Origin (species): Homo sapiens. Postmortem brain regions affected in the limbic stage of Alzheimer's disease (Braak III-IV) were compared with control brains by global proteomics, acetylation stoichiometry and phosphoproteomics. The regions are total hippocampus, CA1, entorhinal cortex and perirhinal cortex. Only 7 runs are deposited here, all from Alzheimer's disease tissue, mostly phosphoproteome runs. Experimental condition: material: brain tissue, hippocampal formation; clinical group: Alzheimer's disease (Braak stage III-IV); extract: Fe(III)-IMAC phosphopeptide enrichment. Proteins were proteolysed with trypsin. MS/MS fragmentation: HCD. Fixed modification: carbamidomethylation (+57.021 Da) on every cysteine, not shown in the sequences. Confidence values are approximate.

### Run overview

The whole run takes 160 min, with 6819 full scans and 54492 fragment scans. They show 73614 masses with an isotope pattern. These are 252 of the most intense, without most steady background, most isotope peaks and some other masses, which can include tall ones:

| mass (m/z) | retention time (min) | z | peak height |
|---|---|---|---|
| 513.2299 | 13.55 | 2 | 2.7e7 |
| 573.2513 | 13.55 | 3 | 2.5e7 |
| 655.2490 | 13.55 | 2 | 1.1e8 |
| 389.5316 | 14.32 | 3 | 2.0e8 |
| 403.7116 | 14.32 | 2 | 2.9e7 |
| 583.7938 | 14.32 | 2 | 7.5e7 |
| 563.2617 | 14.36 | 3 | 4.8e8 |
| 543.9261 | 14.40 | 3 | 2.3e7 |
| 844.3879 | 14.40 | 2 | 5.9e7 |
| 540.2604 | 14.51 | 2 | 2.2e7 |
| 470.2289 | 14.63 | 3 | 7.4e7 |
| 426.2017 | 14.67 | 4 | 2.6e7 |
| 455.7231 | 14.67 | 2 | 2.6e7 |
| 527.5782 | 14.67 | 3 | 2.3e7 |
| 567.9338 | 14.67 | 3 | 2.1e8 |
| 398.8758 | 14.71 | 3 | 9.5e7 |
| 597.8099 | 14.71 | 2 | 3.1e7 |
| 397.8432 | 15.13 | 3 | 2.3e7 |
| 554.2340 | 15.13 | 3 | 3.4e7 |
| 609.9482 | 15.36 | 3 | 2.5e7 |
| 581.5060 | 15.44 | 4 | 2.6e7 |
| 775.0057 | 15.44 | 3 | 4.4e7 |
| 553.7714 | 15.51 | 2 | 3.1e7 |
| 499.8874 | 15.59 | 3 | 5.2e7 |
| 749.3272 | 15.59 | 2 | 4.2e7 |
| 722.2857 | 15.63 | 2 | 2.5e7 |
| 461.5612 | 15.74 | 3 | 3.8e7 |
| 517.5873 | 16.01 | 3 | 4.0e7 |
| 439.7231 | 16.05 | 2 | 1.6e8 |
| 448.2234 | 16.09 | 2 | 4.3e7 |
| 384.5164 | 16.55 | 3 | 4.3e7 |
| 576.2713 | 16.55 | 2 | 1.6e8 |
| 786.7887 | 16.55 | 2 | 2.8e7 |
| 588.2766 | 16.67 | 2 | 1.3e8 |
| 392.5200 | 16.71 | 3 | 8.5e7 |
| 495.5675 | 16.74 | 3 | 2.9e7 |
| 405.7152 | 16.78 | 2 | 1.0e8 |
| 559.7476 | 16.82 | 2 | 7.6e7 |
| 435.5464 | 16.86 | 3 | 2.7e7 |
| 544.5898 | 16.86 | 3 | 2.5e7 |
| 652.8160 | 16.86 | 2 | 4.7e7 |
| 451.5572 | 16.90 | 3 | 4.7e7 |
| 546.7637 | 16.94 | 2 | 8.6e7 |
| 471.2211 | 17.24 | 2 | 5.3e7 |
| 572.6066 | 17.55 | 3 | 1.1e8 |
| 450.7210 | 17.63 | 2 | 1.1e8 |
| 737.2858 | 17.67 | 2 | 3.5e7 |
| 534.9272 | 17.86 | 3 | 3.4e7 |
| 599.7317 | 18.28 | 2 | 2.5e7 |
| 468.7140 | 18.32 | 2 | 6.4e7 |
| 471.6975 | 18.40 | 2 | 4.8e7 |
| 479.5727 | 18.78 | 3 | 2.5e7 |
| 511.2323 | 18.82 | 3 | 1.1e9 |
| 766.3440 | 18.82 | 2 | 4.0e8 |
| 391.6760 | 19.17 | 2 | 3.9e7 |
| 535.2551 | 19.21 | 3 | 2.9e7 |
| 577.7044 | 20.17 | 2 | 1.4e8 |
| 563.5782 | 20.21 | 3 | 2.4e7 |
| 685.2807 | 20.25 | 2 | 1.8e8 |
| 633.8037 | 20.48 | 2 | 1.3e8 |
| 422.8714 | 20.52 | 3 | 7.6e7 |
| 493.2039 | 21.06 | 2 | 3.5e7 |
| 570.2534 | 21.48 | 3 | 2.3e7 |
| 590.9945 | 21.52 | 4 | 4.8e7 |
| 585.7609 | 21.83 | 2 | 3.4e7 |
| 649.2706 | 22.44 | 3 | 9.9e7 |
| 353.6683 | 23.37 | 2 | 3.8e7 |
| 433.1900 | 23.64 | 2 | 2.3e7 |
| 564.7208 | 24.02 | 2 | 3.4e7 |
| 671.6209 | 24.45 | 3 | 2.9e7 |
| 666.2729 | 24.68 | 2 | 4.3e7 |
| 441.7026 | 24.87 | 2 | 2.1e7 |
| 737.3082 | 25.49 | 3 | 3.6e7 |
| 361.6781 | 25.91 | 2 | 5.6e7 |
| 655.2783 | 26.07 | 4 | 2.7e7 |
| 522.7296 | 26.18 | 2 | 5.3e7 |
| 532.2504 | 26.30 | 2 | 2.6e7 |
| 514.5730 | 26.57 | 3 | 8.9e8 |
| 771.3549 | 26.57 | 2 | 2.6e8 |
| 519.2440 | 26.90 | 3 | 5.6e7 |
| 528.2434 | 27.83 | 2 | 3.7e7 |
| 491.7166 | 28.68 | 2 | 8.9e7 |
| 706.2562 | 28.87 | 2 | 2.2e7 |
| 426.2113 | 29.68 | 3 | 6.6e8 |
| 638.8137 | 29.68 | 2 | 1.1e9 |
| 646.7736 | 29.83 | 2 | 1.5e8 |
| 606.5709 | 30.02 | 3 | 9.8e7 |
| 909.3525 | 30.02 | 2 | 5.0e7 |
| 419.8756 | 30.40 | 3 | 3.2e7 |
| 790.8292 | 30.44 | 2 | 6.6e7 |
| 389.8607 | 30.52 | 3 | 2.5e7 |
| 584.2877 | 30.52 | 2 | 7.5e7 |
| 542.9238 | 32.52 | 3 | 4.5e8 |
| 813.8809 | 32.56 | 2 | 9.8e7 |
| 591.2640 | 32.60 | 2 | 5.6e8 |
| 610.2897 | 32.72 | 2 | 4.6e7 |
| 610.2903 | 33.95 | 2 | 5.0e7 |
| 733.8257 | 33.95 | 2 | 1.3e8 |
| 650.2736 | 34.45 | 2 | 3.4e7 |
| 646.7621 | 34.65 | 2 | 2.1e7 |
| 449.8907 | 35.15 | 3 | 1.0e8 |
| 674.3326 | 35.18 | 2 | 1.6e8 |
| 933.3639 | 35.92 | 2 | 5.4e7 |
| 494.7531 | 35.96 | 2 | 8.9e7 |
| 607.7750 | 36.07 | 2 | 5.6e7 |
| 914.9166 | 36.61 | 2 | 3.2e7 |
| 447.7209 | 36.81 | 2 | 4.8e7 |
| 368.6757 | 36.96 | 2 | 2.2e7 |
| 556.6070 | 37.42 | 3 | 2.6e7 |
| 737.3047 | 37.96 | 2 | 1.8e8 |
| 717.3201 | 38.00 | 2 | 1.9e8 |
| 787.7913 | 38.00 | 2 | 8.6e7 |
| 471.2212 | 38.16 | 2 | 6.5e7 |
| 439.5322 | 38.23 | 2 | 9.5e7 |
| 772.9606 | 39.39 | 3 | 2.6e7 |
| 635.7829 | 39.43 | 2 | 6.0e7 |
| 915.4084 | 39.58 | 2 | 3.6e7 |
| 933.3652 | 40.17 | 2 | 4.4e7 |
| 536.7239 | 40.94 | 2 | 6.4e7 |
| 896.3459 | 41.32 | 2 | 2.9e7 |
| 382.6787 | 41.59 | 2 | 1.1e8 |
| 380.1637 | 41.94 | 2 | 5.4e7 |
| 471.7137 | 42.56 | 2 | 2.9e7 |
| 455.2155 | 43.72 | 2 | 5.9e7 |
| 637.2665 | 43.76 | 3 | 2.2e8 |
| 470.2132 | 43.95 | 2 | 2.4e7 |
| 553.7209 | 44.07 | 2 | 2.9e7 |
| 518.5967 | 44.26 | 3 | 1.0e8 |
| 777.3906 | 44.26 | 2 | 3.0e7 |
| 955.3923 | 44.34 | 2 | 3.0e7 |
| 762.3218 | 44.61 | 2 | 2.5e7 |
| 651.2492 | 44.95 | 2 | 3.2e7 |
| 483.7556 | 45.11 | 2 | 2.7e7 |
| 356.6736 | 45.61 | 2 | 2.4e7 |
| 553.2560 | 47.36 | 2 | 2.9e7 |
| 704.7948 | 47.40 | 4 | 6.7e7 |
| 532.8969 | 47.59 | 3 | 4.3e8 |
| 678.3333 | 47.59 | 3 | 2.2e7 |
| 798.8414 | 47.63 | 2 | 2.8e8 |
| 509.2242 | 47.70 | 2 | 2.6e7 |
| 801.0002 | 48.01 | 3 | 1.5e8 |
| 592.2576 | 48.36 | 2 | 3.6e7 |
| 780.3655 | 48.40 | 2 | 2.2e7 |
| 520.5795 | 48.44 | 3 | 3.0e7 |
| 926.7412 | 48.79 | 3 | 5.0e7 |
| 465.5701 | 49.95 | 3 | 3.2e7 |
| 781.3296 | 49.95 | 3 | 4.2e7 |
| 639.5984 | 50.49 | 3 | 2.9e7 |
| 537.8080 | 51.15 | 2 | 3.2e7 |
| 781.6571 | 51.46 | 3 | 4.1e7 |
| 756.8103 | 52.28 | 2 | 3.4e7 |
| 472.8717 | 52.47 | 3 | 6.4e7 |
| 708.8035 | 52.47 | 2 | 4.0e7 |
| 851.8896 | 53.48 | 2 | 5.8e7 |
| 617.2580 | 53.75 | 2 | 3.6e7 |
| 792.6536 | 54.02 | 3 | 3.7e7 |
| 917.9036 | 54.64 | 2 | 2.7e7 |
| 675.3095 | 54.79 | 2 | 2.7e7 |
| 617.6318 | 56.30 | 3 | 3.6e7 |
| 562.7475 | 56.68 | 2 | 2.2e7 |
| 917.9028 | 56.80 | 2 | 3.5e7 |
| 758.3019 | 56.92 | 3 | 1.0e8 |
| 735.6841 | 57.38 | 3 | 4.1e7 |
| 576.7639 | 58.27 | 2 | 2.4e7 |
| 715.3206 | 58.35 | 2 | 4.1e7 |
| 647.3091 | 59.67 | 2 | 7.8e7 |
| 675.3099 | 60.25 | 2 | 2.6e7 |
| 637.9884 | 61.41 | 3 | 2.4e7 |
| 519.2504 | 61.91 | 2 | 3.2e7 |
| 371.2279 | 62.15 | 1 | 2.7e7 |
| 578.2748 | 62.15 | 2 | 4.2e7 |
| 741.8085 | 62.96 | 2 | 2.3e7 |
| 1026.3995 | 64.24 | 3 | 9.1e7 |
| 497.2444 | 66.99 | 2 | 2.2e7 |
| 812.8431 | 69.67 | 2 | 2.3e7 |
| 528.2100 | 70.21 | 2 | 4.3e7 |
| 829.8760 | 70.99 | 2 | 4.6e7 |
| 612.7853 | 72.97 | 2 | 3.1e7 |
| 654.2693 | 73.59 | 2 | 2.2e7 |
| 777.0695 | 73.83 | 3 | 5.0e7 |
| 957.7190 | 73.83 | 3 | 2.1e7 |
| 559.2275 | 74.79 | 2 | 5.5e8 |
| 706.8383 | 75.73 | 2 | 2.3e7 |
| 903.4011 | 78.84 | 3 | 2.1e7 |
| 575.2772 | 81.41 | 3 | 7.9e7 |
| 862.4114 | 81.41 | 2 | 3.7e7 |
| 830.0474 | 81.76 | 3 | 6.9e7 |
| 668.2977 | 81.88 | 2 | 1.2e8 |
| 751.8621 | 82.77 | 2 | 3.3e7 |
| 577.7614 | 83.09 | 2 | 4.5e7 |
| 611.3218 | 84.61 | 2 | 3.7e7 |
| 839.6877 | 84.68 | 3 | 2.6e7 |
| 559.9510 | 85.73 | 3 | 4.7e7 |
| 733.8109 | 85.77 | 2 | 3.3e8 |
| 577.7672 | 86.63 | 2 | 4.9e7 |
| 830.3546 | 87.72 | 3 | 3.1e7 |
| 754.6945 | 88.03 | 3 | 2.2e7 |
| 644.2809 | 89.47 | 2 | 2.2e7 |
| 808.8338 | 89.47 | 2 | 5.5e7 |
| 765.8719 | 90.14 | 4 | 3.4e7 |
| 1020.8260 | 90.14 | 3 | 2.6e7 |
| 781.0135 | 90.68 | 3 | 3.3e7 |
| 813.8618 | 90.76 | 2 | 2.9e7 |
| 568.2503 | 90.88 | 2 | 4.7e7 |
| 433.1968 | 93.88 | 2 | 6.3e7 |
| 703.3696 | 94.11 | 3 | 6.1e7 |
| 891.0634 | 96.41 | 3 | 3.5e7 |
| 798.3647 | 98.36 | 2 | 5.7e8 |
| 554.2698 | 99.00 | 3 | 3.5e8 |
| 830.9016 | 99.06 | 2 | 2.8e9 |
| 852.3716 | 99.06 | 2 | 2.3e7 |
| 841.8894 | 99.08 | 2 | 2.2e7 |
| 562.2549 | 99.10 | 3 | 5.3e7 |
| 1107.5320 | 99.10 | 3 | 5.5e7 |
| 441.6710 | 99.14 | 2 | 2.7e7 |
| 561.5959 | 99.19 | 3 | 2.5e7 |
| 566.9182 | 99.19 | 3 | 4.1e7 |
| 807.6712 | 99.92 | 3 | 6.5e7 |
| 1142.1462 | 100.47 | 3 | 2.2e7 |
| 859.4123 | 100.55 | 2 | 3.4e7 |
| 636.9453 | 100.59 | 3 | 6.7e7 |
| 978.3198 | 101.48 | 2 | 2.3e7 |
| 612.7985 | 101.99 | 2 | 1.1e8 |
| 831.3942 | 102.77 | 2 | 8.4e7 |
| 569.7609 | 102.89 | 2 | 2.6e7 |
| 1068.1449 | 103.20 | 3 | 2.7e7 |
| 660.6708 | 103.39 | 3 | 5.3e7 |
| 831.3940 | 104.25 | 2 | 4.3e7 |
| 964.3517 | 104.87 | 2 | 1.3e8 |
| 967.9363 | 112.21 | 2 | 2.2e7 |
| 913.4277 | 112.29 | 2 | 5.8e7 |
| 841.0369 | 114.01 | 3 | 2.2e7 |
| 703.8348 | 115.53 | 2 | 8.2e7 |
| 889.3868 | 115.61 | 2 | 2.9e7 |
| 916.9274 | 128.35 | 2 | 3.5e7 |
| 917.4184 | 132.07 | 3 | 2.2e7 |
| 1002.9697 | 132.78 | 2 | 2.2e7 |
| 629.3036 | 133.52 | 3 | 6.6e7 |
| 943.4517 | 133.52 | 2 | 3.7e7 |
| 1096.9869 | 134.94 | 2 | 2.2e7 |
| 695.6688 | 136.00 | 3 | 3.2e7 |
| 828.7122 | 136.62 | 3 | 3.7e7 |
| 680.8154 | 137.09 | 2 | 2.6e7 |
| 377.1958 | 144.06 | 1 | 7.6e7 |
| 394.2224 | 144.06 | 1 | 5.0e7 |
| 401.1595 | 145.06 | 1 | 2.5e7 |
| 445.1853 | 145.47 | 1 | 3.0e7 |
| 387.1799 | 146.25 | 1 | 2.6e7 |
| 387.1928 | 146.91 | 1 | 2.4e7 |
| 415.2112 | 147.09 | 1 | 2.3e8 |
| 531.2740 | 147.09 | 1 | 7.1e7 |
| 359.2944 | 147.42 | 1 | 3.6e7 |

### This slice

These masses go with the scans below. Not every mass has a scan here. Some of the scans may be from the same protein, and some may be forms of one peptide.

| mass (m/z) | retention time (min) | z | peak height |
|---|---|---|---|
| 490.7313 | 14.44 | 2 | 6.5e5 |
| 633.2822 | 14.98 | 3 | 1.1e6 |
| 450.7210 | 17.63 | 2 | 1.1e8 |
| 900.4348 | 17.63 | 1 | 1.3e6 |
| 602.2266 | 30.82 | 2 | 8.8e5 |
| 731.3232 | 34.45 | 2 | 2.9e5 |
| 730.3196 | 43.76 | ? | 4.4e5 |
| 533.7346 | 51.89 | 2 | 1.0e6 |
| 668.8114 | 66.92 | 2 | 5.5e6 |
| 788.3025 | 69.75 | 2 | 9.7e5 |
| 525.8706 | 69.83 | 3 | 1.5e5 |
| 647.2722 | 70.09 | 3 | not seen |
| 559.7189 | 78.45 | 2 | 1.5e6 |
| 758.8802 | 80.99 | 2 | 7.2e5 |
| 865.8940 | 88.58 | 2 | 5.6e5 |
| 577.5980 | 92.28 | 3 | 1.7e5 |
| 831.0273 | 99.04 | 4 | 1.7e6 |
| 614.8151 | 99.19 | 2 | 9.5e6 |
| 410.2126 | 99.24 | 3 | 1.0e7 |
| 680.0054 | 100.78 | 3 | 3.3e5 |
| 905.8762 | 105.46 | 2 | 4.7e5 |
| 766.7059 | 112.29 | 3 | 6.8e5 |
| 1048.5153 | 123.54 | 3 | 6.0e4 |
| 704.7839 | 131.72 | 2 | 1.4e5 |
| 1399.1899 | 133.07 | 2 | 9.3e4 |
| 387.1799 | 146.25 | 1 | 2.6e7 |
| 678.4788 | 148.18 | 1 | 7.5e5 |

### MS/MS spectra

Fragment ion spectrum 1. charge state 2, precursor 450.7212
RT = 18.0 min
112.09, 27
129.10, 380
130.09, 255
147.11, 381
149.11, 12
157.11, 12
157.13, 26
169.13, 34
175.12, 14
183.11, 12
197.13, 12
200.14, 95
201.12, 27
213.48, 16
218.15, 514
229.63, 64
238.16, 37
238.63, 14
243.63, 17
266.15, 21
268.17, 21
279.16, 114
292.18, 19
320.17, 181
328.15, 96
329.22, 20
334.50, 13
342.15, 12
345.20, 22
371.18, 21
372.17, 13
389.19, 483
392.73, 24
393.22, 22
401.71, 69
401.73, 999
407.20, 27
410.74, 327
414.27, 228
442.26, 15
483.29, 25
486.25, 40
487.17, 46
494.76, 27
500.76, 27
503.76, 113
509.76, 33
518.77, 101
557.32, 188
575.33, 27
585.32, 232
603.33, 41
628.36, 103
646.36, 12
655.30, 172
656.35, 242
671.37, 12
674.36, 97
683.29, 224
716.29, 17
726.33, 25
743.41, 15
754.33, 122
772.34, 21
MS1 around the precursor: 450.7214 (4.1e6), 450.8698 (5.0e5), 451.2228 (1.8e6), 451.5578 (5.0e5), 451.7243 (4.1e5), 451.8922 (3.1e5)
Best match: RYS[Phospho]PVAK - 99%
Protein: Disks large homolog 4 (DLG4, P78352)
Assignments:
prec-H3PO4(2+): 401.73
y2: 218.15
b3-H3PO4: 389.19
y1: 147.11
y1-H2O: 129.10
y1-NH3: 130.09
b6-H3PO4: 656.35
b5-H3PO4: 585.32
y4: 414.27
b5: 683.29
b2: 320.17
a5: 655.30
b6: 754.33
y2-H2O: 200.14
b3: 487.17
b4-H3PO4: 486.25
int(PV-CO): 169.13
imm. R-NH3: 112.09
y2-NH3: 201.12
y5-H3PO4: 483.29
a6: 726.33
int(PVA): 268.17
a2: 292.18
b4-H3PO4(2+): 243.63
int(PV): 197.13
b5(2+): 342.15

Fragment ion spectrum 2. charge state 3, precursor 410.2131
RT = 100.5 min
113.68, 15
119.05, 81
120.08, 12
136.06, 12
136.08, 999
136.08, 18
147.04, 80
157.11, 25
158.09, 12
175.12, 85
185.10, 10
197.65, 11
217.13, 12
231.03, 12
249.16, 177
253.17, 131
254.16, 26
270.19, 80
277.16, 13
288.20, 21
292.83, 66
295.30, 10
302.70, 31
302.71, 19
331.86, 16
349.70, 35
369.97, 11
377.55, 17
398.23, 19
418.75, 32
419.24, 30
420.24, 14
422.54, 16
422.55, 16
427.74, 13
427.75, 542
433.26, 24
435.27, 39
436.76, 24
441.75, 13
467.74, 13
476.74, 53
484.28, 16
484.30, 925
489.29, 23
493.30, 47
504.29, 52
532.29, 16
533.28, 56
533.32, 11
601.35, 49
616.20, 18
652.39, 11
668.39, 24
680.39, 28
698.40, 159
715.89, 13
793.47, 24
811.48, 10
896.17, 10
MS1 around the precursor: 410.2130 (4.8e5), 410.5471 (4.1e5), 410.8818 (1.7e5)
Best match: YLRPPS[Phospho]FLR - 99%
Protein: Alpha-crystallin B chain (CRYAB, P02511)
Assignments:
imm. Y: 136.08
y8-H3PO4(2+): 484.30
y7-H3PO4(2+): 427.75
a2: 249.16
y6-H3PO4: 698.40
y1: 175.12
y2-H2O: 270.19
y8(2+): 533.28
y7(2+): 476.74
y4-H3PO4: 504.29
y5-H3PO4: 601.35
y3: 435.27
y6-H3PO4(2+): 349.70
int(RP): 254.16
y1-H2O: 157.11
b3: 433.26
y2: 288.20
prec-H3PO4(3+): 377.55
y7-H2O(2+): 467.74
b2: 277.16
b3(2+): 217.13
y1-NH3: 158.09
imm. F: 120.08

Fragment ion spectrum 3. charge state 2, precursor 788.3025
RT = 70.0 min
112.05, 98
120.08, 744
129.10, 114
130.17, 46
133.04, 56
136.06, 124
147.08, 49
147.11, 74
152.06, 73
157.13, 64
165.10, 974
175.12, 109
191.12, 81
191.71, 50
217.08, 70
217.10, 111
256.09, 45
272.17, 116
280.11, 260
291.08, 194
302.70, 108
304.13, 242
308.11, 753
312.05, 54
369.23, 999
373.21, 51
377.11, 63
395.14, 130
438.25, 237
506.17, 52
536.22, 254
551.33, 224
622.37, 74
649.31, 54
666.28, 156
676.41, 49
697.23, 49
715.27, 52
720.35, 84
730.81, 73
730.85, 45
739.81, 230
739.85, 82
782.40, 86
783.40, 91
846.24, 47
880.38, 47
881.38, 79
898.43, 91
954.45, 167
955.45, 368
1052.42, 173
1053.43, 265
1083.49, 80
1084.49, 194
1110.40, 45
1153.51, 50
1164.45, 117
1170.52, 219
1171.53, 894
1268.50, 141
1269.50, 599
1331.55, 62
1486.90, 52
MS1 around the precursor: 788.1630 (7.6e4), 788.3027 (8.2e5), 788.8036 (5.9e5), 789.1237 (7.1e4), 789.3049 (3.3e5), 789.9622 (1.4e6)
Best match: FCSEGDCAIS[Phospho]PPR - 99%
Protein: PH and SEC7 domain-containing protein 1 (PSD, A5PKW4)
Assignments:
y3: 369.23
b2: 308.11
imm. F: 120.08
a2: 280.11
y4: 536.22
y4-H3PO4: 438.25
y5-H3PO4: 551.33
y11-H3PO4: 1170.52
y9: 1052.42
y9-H3PO4: 954.45
y11: 1268.50
b3: 395.14
y2: 272.17
y1: 175.12
y7-H3PO4: 782.40
y6: 720.35
y10-H3PO4: 1083.49
y6-H3PO4: 622.37
int(SE): 217.08
int(CSE): 377.11
imm. C(cam): 133.04
y5: 649.31
b4-H2O: 506.17
y7: 880.38

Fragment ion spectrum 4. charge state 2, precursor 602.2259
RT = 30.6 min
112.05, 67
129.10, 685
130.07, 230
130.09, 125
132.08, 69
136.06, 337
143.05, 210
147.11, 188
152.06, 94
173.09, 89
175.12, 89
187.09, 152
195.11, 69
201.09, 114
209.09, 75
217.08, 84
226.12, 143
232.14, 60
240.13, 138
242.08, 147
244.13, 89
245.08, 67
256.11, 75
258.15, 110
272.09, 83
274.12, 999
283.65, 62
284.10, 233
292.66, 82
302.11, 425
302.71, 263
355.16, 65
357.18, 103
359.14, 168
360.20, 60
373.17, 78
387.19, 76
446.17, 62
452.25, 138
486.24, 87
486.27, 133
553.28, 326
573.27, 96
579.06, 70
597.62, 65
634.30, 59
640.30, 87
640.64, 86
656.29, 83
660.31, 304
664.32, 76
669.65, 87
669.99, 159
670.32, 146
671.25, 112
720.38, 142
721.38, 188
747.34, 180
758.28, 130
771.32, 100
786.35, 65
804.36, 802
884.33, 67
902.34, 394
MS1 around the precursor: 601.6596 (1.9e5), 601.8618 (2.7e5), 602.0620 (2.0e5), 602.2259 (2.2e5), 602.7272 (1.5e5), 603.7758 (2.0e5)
Best match: DWGSSSGS[Phospho]QGR - 85%; or DWGSSS[Phospho]GSQGR - 15%
Too few site-determining ions to place the modification firmly.
Protein: Disks large homolog 4 (DLG4, P78352)
Assignments for the leading candidate:
a2: 274.12
y9-H3PO4: 804.36
b2: 302.11
y9: 902.34
y7-H3PO4: 660.31
b2-H2O: 284.10
y8-H3PO4: 747.34
b3: 359.14
y7: 758.28
y6: 671.25
y6-H3PO4: 573.27
y1: 175.12
y5-H3PO4: 486.24
y9-H2O: 884.33
b4: 446.17
y2: 232.14
y3: 360.20

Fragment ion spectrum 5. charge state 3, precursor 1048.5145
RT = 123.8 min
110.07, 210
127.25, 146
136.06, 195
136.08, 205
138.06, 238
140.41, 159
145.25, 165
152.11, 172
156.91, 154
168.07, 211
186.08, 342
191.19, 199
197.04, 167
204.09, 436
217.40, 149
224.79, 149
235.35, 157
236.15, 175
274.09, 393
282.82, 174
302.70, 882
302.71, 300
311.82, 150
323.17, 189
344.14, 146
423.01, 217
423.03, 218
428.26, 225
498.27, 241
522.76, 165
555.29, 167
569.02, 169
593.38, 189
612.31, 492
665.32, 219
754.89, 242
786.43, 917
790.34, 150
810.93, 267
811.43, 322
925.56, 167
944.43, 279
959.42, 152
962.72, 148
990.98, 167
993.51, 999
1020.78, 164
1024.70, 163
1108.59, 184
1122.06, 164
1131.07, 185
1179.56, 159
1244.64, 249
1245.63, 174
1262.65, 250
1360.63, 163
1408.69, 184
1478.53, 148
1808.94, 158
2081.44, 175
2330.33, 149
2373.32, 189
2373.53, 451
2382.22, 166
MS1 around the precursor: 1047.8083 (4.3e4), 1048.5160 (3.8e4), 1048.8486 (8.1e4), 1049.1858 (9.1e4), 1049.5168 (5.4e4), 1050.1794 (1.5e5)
Best match: NLVHGPPAPPQVGADGLYSS[Phospho]LPNGLGGPPER - 65%; or NLVHGPPAPPQVGADGLYS[Phospho]SLPNGLGGPPER - 20%
Too few site-determining ions to place the modification firmly.
Protein: PH and SEC7 domain-containing protein 1 (PSD, A5PKW4)
Assignments for the leading candidate:
y10: 993.51
b8: 786.43
y6: 612.31
b17(2+) isotope: 811.43
b17(2+): 810.93
y13-H3PO4: 1262.65
y4: 498.27
imm. H: 110.07
imm. Y: 136.08
int(PPQ): 323.17
b11: 1108.59
y5: 555.29
y13: 1360.63
y23(2+): 1179.56

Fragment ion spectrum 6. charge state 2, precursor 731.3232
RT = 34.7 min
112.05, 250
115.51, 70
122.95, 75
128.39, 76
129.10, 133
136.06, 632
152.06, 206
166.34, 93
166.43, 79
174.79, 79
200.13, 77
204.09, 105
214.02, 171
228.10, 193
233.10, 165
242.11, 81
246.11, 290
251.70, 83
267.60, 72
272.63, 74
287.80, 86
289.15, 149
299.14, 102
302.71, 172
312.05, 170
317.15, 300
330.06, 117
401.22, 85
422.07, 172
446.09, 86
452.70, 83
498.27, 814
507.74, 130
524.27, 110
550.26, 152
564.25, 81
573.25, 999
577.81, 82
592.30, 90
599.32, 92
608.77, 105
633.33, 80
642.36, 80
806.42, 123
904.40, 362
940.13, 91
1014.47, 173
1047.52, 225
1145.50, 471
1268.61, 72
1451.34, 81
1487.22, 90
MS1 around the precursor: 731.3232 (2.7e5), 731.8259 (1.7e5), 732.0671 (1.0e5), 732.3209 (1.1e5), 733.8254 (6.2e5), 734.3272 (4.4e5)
Best match: TSGAPGSPQT[Phospho]PPER - 90%
Protein: Protein HEXIM2 (HEXIM2, Q96MH2)
Assignments:
y10(2+): 573.25
y4: 498.27
y10: 1145.50
y7: 904.40
b4: 317.15
b3: 246.11
y10-H3PO4: 1047.52
b3-H2O: 228.10
a4: 289.15
y7-H3PO4: 806.42
y10-H3PO4(2+): 524.27
y11(2+): 608.77
b4-H2O: 299.14
y3: 401.22
y7(2+): 452.70
y10-H2O(2+): 564.25
int(PGS): 242.11

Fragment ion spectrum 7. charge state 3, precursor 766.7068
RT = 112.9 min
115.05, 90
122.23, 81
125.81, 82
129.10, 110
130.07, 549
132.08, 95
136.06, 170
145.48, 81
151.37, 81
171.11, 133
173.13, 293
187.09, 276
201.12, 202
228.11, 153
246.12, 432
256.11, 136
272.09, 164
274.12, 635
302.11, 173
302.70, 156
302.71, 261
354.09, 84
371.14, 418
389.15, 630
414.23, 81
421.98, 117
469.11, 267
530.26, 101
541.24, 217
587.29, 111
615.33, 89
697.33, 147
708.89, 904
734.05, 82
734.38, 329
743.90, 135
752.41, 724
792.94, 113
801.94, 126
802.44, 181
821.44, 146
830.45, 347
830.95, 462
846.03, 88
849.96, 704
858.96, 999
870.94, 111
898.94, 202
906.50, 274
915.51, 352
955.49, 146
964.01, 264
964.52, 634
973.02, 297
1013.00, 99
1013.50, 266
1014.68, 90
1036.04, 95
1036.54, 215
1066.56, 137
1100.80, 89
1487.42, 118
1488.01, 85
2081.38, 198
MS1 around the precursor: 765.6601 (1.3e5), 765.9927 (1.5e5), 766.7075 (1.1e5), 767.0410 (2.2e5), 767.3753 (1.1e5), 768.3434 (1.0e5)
Best match: S[Phospho]WDLGGVSPPRPTPALGPGSNR - 70%; or SWDLGGVS[Phospho]PPRPTPALGPGSNR - 25%
Too few site-determining ions to place the modification firmly.
Protein: PH and SEC7 domain-containing protein 1 (PSD, A5PKW4)
Assignments for the leading candidate:
y18(2+): 858.96
y14(2+): 708.89
y15(2+): 752.41
y18-H2O(2+): 849.96
int(WD-CO): 274.12
y17(2+) isotope: 830.95
b3-H3PO4: 371.14
y19(2+): 915.51
y17(2+): 830.45
y20(2+): 973.02
y19-H2O(2+): 906.50
b3: 469.11
y20-H2O(2+): 964.01
b5-H3PO4: 541.24
y16(2+) isotope: 802.44
int(WD): 302.11
b7-H3PO4: 697.33
y17-H2O(2+): 821.44
y11: 1066.56
b2-H3PO4: 256.11
y15-NH3(2+): 743.90
int(LG): 171.11
y16(2+): 801.94
y16-H2O(2+): 792.94
y6: 587.29
y5: 530.26
int(GG): 115.05
b2: 354.09
prec-H3PO4(3+): 734.05

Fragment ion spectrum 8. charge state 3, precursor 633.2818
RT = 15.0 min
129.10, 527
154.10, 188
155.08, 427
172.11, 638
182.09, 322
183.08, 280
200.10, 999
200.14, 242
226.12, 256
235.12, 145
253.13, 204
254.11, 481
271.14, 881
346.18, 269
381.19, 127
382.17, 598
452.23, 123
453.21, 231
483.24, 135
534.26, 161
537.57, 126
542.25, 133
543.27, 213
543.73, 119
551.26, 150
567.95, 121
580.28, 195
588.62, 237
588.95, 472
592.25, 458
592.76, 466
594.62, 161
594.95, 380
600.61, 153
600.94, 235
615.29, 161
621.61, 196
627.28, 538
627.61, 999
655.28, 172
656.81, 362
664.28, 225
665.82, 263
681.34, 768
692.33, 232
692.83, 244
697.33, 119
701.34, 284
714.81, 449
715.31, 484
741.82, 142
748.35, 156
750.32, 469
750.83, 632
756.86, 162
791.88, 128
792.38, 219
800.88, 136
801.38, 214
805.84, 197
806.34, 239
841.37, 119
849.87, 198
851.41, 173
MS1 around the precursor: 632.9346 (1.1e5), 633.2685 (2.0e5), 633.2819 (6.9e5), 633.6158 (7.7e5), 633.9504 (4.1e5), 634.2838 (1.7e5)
Best match: QAAQATGSPHTS[Phospho]PTHGGGR - 90%; or QAAQATGSPHT[Phospho]SPTHGGGR - 10%
Too few site-determining ions to place the modification firmly.
Protein: Isoform 2 of Dystrobrevin beta (DTNB, O60941-2) (or a close relative)
Assignments for the leading candidate:
b2: 200.10
prec-NH3(3+): 627.61
b3: 271.14
y7: 681.34
a2: 172.11
y15(2+) isotope: 750.83
b4-NH3: 382.17
prec-H2O(3+): 627.28
y14(2+) isotope: 715.31
b3-NH3: 254.11
y15(2+): 750.32
y11(2+) isotope: 592.76
y11(2+): 592.25
y14(2+): 714.81
b2-H2O: 182.09
y15-H3PO4(2+): 701.34
b2-NH3: 183.08
y4: 346.18
y14-H3PO4(2+): 665.82
y16-NH3(2+) isotope: 806.34
b5-NH3: 453.21
y13(2+): 664.28
y17-H3PO4(2+) isotope: 801.38
y11-H3PO4(2+): 543.27
b3-H2O: 253.13
y17(2+): 849.87
y16-NH3(2+): 805.84
y9-H3PO4: 851.41
y13-H2O(2+): 655.28
y13-H3PO4(2+): 615.29
int(PH): 235.12
y15-NH3(2+): 741.82
y17-H3PO4(2+): 800.88
y5: 483.24
b4-H2O: 381.19
b5-H2O: 452.23
y10(2+): 543.73
b8-H2O: 697.33

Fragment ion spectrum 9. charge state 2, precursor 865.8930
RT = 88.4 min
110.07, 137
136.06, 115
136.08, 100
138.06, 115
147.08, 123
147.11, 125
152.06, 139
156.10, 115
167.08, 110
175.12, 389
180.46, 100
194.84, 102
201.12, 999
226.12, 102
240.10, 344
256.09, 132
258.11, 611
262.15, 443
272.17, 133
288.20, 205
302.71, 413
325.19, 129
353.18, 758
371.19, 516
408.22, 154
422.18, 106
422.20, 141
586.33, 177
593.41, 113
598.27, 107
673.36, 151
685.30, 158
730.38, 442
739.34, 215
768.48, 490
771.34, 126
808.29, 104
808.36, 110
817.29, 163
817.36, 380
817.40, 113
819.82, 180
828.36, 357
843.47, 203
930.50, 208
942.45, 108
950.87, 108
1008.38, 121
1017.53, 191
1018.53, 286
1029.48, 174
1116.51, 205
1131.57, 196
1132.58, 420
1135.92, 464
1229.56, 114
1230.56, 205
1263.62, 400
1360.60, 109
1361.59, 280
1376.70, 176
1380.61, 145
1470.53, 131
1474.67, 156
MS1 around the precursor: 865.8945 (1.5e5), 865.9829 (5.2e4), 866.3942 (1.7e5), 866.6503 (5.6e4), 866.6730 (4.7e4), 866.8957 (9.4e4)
Best match: EQLMNSSLGSGTAS[Phospho]LR - 70%; or EQLMNSSLGSGT[Phospho]ASLR - 30%
Too few site-determining ions to place the modification firmly.
Protein: Disks large homolog 4 (DLG4, P78352)
Assignments for the leading candidate:
b3-H2O: 353.18
b2: 258.11
b3: 371.19
y8-H3PO4: 730.38
y1: 175.12
y8: 828.36
b2-H2O: 240.10
y10-H3PO4: 930.50
y2: 288.20
y9-H3PO4: 843.47
y12-H3PO4: 1131.57
y11-H3PO4: 1017.53
y6-H3PO4: 586.33
b6-H2O: 685.30
y7-H3PO4: 673.36
y7: 771.34
y12: 1229.56
y13: 1360.60
b5-H2O: 598.27

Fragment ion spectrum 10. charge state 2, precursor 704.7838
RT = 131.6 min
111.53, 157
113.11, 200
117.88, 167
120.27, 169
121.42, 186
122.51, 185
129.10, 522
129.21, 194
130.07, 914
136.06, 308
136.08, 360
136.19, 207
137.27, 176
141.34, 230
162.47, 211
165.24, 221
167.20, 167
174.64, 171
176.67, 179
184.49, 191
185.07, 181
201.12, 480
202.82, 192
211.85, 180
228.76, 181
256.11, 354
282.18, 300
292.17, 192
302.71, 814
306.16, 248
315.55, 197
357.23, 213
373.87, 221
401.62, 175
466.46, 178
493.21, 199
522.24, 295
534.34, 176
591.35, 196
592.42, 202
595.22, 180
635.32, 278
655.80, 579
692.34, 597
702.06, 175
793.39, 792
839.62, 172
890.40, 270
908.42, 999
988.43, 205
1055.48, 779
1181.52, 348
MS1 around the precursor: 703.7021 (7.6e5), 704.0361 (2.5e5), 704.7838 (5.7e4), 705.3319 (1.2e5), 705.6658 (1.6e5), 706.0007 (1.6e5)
Best match: S[Phospho]WFDTGLSEMR - 99%
Protein: Alpha-crystallin B chain (CRYAB, P02511)
Assignments:
y8: 908.42
y7: 793.39
y9: 1055.48
y6: 692.34
prec-H3PO4(2+): 655.80
b2-H3PO4: 256.11
y4: 522.24
y5: 635.32
y8-H2O: 890.40
y2: 306.16

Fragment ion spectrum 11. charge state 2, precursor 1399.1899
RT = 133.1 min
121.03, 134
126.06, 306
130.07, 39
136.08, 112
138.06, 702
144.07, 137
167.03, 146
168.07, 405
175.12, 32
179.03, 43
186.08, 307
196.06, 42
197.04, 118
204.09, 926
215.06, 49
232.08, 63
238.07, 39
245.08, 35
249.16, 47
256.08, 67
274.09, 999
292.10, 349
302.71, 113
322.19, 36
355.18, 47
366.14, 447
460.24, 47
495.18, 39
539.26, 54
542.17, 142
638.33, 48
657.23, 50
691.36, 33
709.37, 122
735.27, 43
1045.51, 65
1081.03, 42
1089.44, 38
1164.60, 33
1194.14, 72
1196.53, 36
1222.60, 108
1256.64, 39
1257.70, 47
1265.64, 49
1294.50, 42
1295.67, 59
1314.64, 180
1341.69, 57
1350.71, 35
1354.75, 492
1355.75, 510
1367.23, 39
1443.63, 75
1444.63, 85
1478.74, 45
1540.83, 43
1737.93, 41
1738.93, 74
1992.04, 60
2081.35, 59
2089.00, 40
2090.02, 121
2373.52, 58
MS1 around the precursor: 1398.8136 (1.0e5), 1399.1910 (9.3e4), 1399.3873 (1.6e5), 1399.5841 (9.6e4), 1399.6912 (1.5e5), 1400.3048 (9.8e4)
Best match: VAPSPWAPSS[Phospho]PTGQPPPGAQSSVVIFR - 60%; or VAPSPWAPS[Phospho]SPTGQPPPGAQSSVVIFR - 30%
Too few site-determining ions to place the modification firmly.
Protein: PH and SEC7 domain-containing protein 1 (PSD, A5PKW4)
Assignments for the leading candidate:
y13 isotope: 1355.75
y13: 1354.75
b7: 709.37
b14 isotope: 1444.63
b14: 1443.63
y17 isotope: 1738.93
b6: 638.33
y12: 1257.70
y17: 1737.93
y20: 2089.00
y2: 322.19
b7-H2O: 691.36
y1: 175.12

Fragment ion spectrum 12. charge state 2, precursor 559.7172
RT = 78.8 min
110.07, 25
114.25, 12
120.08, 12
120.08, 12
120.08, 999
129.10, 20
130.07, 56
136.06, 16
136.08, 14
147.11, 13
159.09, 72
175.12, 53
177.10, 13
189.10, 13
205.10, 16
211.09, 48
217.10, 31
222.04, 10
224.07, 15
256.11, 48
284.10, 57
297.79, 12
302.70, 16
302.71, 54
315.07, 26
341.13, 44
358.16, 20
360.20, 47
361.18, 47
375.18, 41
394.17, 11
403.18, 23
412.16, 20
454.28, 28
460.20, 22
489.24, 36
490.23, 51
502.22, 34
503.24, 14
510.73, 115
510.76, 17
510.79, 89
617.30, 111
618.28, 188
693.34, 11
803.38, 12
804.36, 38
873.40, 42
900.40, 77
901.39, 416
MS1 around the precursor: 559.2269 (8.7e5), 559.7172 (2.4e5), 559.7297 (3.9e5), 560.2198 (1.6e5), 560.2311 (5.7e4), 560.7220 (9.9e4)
Best match: unknown

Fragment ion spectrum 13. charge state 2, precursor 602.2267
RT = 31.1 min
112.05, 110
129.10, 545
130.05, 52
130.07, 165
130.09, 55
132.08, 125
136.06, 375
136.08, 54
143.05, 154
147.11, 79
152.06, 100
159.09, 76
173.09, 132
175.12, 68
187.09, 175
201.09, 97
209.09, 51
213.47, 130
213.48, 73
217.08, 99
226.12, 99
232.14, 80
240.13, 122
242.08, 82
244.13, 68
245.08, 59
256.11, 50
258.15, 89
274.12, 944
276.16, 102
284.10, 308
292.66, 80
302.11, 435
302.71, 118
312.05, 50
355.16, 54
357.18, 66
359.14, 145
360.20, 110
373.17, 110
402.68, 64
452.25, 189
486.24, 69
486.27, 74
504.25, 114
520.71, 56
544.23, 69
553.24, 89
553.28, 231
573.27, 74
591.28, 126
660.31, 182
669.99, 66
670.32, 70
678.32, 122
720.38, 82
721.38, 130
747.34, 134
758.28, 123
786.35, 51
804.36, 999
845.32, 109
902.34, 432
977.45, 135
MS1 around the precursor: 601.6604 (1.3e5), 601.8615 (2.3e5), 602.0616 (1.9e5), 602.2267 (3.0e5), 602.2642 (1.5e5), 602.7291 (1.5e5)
Same precursor as scan 4. A modification may sit on another residue here, which would move the fragments between the two sites. Recurring here: scan 4's b2, b3, y1, y2, y3, y7 and y9.
Best match: DWGSS[Phospho]SGSQGR - 75%; or DWGSSS[Phospho]GSQGR - 10%; or DWGS[Phospho]SSGSQGR - 10%
Too few site-determining ions to place the modification firmly.
Protein: Disks large homolog 4 (DLG4, P78352)
Assignments for the leading candidate:
y9-H3PO4: 804.36
a2: 274.12
b2: 302.11
y9: 902.34
b2-H2O: 284.10
y7-H3PO4: 660.31
b3: 359.14
y8-H3PO4: 747.34
y6: 591.28
y7: 758.28
y5: 504.25
y3: 360.20
y8: 845.32
prec-H3PO4(2+): 553.24
y2: 232.14
imm. W: 159.09
y6-H2O: 573.27
y5-H2O: 486.24
y1: 175.12
y9-H3PO4(2+): 402.68

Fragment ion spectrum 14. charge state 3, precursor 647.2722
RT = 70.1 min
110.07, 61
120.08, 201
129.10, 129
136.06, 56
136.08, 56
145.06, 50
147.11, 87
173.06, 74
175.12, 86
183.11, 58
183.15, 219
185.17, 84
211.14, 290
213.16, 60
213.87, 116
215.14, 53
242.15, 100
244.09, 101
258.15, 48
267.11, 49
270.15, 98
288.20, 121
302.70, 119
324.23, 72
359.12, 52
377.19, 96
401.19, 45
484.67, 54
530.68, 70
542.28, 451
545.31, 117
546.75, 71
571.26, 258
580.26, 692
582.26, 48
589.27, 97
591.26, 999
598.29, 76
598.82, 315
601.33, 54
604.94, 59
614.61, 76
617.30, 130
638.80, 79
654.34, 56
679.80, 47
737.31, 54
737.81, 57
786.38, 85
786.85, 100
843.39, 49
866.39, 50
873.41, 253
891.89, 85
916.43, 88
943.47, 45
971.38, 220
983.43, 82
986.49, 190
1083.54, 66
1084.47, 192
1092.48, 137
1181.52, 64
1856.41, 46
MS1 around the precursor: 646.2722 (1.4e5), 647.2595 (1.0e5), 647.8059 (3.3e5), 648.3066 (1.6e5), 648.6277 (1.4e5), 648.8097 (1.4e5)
Best match: S[Phospho]SLVDEHPEDAEFEQK - 50%; or SS[Phospho]LVDEHPEDAEFEQK - 40%
Too few site-determining ions to place the modification firmly.
Protein: Pericentriolar material 1 protein (PCM1, Q15154)
Assignments for the leading candidate:
imm. F: 120.08
y9: 1092.48
y1-H2O: 129.10
y13(2+): 786.85
b3-H3PO4: 270.15
y1: 147.11
prec-H3PO4(3+): 614.61
y9(2+): 546.75
imm. H: 110.07
y12(2+) isotope: 737.81
y12(2+): 737.31
y7: 866.39
y14(2+): 843.39
y2-NH3: 258.15
y11(2+): 679.80

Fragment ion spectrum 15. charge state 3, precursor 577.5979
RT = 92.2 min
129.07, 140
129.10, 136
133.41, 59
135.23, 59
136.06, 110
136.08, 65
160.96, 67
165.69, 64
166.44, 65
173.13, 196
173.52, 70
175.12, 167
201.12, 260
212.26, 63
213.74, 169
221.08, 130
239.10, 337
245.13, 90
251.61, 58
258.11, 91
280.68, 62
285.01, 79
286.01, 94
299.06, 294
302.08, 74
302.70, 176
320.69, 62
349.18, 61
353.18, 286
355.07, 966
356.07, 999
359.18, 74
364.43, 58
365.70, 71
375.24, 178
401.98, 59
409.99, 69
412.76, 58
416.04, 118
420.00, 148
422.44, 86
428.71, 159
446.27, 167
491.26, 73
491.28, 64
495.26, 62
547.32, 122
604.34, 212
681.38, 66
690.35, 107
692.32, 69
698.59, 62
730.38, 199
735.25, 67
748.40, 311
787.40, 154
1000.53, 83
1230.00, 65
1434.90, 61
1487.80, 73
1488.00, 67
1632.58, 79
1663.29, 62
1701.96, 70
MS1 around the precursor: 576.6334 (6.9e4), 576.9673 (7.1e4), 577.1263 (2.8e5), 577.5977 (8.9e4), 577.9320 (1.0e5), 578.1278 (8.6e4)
Best match: EQLMNSS[Phospho]LGSGTASLR - 40%; or EQLMNS[Phospho]SLGSGTASLR - 30%; or EQLMNSSLGS[Phospho]GTASLR - 20%
Too few site-determining ions to place the modification firmly.
Protein: Disks large homolog 4 (DLG4, P78352)
Assignments for the leading candidate:
y8: 748.40
b3-H2O: 353.18
y6: 604.34
y8-H2O: 730.38
y3: 375.24
y1: 175.12
y4: 446.27
y5: 547.32
b2: 258.11
int(LMN): 359.18
y8-H2O(2+): 365.70

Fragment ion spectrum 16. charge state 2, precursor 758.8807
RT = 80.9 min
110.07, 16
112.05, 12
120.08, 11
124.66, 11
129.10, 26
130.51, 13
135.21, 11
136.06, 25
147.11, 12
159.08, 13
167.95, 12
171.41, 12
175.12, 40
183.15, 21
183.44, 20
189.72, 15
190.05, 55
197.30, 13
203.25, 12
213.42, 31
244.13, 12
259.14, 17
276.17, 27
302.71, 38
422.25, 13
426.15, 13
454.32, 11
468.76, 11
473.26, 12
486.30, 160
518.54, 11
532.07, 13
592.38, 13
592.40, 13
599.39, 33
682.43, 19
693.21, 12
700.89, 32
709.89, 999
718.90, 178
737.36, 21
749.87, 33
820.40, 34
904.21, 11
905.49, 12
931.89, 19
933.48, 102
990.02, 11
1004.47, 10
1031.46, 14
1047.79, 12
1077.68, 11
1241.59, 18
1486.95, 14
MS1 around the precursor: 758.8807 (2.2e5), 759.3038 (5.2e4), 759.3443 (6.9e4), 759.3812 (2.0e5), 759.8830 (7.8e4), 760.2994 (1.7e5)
Best match: [Gln->pyro-Glu]-QVSGPERT[Phospho]IPITR - 99%
Protein: Alpha-crystallin B chain (CRYAB, P02511)
Assignments:
prec-H3PO4(2+): 709.89
y4: 486.30
b9-H3PO4: 933.48
y1: 175.12
b8-H3PO4: 820.40
y5: 599.39
prec-H2O(2+): 749.87
y2: 276.17
b7: 737.36
y6-H3PO4: 682.43
b11: 1241.59
y2-NH3: 259.14
b9: 1031.46
int(VSG): 244.13
y7(2+): 468.76

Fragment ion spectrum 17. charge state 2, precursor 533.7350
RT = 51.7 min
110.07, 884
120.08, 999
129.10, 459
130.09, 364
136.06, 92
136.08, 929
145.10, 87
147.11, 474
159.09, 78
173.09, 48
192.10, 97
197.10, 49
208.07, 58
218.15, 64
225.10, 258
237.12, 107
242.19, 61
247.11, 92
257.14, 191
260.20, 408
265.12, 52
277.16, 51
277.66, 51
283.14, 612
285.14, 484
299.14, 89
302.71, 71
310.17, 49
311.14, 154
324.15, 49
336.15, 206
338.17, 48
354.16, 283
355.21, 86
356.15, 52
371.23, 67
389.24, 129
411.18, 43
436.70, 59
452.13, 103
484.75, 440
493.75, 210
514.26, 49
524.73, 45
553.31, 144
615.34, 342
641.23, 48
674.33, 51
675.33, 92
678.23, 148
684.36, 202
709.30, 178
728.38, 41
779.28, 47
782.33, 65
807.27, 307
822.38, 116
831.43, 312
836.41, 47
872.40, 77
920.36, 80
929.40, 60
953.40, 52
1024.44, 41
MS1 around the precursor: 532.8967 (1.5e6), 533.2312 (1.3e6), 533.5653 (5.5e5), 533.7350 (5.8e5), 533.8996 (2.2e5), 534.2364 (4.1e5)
Best match: HFS[Phospho]PEELK - 99%
Protein: Alpha-crystallin B chain (CRYAB, P02511)
Assignments:
imm. F: 120.08
imm. H: 110.07
b2: 285.14
y1: 147.11
y1-H2O: 129.10
prec-H3PO4(2+): 484.75
y2: 260.20
y1-NH3: 130.09
y5: 615.34
y7-H3PO4: 831.43
b6: 807.27
b3-H3PO4: 354.16
y6-H3PO4: 684.36
a2: 257.14
b6-H3PO4: 709.30
b5: 678.23
y3: 389.24
b7-H3PO4: 822.38
b3: 452.13
b7: 920.36
y3-H2O: 371.23
y6: 782.33
y2-H2O: 242.19
y7: 929.40
int(PEE): 356.15
a6: 779.28
prec-H2O(2+): 524.73

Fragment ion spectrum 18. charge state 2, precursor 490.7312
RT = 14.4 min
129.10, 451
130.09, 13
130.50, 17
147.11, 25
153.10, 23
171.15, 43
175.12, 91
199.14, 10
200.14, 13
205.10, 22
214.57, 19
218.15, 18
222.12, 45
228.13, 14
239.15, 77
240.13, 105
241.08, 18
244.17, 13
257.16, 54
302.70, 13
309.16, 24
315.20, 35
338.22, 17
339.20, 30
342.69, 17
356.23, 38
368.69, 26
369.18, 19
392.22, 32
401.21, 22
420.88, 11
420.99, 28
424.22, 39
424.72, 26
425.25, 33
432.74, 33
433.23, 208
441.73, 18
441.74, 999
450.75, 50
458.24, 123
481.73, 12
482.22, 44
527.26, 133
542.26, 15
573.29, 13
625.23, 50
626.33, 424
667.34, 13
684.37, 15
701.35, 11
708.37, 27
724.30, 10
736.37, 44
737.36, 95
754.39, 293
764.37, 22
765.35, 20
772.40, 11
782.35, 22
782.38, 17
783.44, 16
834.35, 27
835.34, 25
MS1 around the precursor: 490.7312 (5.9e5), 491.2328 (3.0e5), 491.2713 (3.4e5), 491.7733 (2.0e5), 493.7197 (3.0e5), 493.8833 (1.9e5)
Best match: KQVS[Phospho]GPER - 99%
Protein: Alpha-crystallin B chain (CRYAB, P02511)
Assignments:
prec-H3PO4(2+): 441.74
y6-H3PO4: 626.33
y7-H3PO4: 754.39
y5-H3PO4: 527.26
y4: 458.24
b2-NH3: 240.13
y1: 175.12
b2-H2O: 239.15
b2: 257.16
y5: 625.23
prec-NH3(2+): 482.22
b3: 356.23
b4-H3PO4: 425.25
b3-NH3: 339.20
y7-H2O: 834.35
b7-H3PO4: 708.37
y7-NH3: 835.34
y3: 401.21
b3-H2O: 338.22
int(QV): 228.13
int(QV-CO): 200.14
prec-H2O(2+): 481.73
y6: 724.30

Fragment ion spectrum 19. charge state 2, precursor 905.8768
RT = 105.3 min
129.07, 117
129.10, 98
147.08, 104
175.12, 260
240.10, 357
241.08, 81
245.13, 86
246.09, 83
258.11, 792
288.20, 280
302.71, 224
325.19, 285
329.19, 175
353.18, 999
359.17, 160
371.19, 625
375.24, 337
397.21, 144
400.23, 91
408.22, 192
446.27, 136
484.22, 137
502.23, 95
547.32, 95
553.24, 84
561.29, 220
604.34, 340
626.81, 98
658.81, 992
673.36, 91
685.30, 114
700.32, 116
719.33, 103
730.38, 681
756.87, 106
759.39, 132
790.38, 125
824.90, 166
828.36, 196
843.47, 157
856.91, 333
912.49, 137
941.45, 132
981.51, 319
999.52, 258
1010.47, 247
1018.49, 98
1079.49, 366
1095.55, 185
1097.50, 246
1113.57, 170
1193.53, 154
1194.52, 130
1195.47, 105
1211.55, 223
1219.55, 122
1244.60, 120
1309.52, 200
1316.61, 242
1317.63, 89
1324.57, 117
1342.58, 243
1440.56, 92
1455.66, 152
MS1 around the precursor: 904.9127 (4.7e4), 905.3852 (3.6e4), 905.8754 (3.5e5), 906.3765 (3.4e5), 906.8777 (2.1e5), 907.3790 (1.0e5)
Best match: EQLMNSS[Phospho]LGS[Phospho]GTASLR - 95%; or EQLMNS[Phospho]SLGS[Phospho]GTASLR - 5%
Too few site-determining ions to place the modification firmly.
Protein: Disks large homolog 4 (DLG4, P78352)
Assignments for the leading candidate:
b3-H2O: 353.18
b2: 258.11
y8-H3PO4: 730.38
b3: 371.19
b2-H2O: 240.10
y6: 604.34
y3: 375.24
y2: 288.20
y1: 175.12
y10-H3PO4: 1010.47
y11-H3PO4: 1097.50
y13-H3PO4: 1342.58
y12-H3PO4: 1211.55
y12: 1309.52
y8: 828.36
int(LMN): 359.17
y9-H3PO4: 843.47
y14-H3PO4: 1455.66
b4-H2O: 484.22
y4: 446.27
y9: 941.45
b6-H2O: 685.30
y11: 1195.47
y5: 547.32
b4: 502.23
y13: 1440.56
y7-H3PO4: 673.36
int(LM): 245.13
int(MN): 246.09
b2-NH3: 241.08

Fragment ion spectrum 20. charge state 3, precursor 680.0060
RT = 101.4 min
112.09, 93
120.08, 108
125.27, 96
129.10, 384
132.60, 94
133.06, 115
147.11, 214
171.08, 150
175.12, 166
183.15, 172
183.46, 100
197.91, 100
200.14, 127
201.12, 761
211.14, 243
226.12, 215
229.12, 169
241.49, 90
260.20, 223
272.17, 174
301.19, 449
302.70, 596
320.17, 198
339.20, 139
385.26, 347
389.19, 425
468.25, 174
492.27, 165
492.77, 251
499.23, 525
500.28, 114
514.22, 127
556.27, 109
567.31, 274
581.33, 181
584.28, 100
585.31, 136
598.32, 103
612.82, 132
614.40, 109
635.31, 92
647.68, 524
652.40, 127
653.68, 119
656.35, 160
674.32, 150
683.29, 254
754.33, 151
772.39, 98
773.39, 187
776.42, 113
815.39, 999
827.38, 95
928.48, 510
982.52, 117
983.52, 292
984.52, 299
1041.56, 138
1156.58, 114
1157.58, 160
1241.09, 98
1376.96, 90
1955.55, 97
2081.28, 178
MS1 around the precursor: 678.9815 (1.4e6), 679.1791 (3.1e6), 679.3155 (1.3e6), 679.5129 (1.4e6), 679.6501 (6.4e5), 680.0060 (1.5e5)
Against scan 1, the neutral mass is about 1137.57 Da heavier. Shared peaks include that scan's b2, b5 and b6.
Best match: RYS[Phospho]PVAKDLLGEEDIPR - 99%
Protein: Disks large homolog 4 (DLG4, P78352)
Assignments:
y7: 815.39
b8(2+): 499.23
y8: 928.48
b3-H3PO4: 389.19
y3: 385.26
b5: 683.29
b2: 320.17
y2: 272.17
y1: 175.12
y10 isotope: 1157.58
b6-H3PO4: 656.35
b6: 754.33
y9: 1041.56
b5-H3PO4: 585.31
y4: 500.28
y10: 1156.58
y14(2+): 776.42
b14(2+): 827.38
imm. R-NH3: 112.09

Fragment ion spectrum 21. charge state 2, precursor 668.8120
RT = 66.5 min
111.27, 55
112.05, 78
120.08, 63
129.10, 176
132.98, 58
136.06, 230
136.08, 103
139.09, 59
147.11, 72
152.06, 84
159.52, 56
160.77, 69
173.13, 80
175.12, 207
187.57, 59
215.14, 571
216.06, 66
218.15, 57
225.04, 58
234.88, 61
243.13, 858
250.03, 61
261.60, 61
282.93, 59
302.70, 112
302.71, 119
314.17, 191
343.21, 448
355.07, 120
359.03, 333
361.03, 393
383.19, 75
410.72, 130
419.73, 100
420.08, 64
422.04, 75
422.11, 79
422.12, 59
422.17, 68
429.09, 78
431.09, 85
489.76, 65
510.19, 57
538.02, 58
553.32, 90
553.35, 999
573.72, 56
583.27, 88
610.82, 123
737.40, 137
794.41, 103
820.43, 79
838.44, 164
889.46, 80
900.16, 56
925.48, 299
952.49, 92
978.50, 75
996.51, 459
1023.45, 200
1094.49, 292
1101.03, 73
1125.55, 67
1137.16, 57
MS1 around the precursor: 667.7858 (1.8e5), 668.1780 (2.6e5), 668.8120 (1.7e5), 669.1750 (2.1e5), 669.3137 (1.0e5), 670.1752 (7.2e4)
Best match: LEASTS[Phospho]DPLPAR - 98%
Protein: PH and SEC7 domain-containing protein 1 (PSD, A5PKW4)
Assignments:
y5: 553.35
b2: 243.13
a2: 215.14
y10-H3PO4: 996.51
y3: 343.21
y9-H3PO4: 925.48
y10: 1094.49
y1: 175.12
y9: 1023.45
b3: 314.17
y8-H3PO4: 838.44
y7-H3PO4: 737.40
y8-H3PO4(2+): 419.73
b4-H2O: 383.19
y11-H3PO4: 1125.55

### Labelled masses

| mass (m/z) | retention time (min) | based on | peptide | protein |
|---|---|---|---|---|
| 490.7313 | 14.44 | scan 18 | KQVS[Phospho]GPER | CRYAB |
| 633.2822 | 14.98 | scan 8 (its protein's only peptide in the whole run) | QAAQATGSPHTS[Phospho]PTHGGGR (site uncertain) | DTNB (or a close relative) (rests on one peptide) |
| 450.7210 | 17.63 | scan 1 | RYS[Phospho]PVAK | DLG4 |
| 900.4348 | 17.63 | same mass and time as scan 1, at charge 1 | RYS[Phospho]PVAK | DLG4 |
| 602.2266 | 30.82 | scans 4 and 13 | DWGSSSGS[Phospho]QGR (site uncertain) | DLG4 |
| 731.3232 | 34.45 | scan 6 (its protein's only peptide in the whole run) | TSGAPGSPQT[Phospho]PPER | HEXIM2 (rests on one peptide) |
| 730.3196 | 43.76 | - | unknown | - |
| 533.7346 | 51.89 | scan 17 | HFS[Phospho]PEELK | CRYAB |
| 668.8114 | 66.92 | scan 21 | LEASTS[Phospho]DPLPAR | PSD |
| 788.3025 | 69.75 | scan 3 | FCSEGDCAIS[Phospho]PPR | PSD |
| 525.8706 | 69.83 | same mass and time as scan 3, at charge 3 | FCSEGDCAIS[Phospho]PPR | PSD |
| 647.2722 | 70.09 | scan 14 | S[Phospho]SLVDEHPEDAEFEQK (site uncertain) | PCM1 |
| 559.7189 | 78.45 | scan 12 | unknown | - |
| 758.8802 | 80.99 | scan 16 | [Gln->pyro-Glu]-QVSGPERT[Phospho]IPITR | CRYAB |
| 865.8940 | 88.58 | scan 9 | EQLMNSSLGSGTAS[Phospho]LR (site uncertain) | DLG4 |
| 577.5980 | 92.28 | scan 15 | EQLMNSS[Phospho]LGSGTASLR (site uncertain) | DLG4 |
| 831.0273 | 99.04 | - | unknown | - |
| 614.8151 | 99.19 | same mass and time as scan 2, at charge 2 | YLRPPS[Phospho]FLR | CRYAB |
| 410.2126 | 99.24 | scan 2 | YLRPPS[Phospho]FLR | CRYAB |
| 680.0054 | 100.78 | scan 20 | RYS[Phospho]PVAKDLLGEEDIPR | DLG4 |
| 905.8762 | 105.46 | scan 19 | EQLMNSS[Phospho]LGS[Phospho]GTASLR (site uncertain) | DLG4 |
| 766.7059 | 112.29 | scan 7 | S[Phospho]WDLGGVSPPRPTPALGPGSNR (site uncertain) | PSD |
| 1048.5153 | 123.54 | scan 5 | NLVHGPPAPPQVGADGLYSS[Phospho]LPNGLGGPPER (site uncertain) | PSD |
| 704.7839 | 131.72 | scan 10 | S[Phospho]WFDTGLSEMR | CRYAB |
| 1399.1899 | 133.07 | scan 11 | VAPSPWAPSS[Phospho]PTGQPPPGAQSSVVIFR (site uncertain) | PSD |
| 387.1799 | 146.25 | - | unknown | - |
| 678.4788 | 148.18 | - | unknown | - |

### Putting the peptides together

- Scans 1, 4, 9, 13, 15, 19 and 20: 4 peptides of Disks large homolog 4 (DLG4, P78352). These scans cover residues 293-309, 409-424 and 506-516 of its 724 residues.
- Scans 2, 10, 16, 17 and 18: 5 peptides of Alpha-crystallin B chain (CRYAB, P02511). These scans cover residues 48-56, 59-69, 83-90 and 150-163 of its 175 residues.
- Scans 3, 5, 7, 11 and 21: 5 peptides of PH and SEC7 domain-containing protein 1 (PSD, A5PKW4). These scans cover residues 8-20, 78-104, 126-147, 151-162 and 172-202 of its 1024 residues.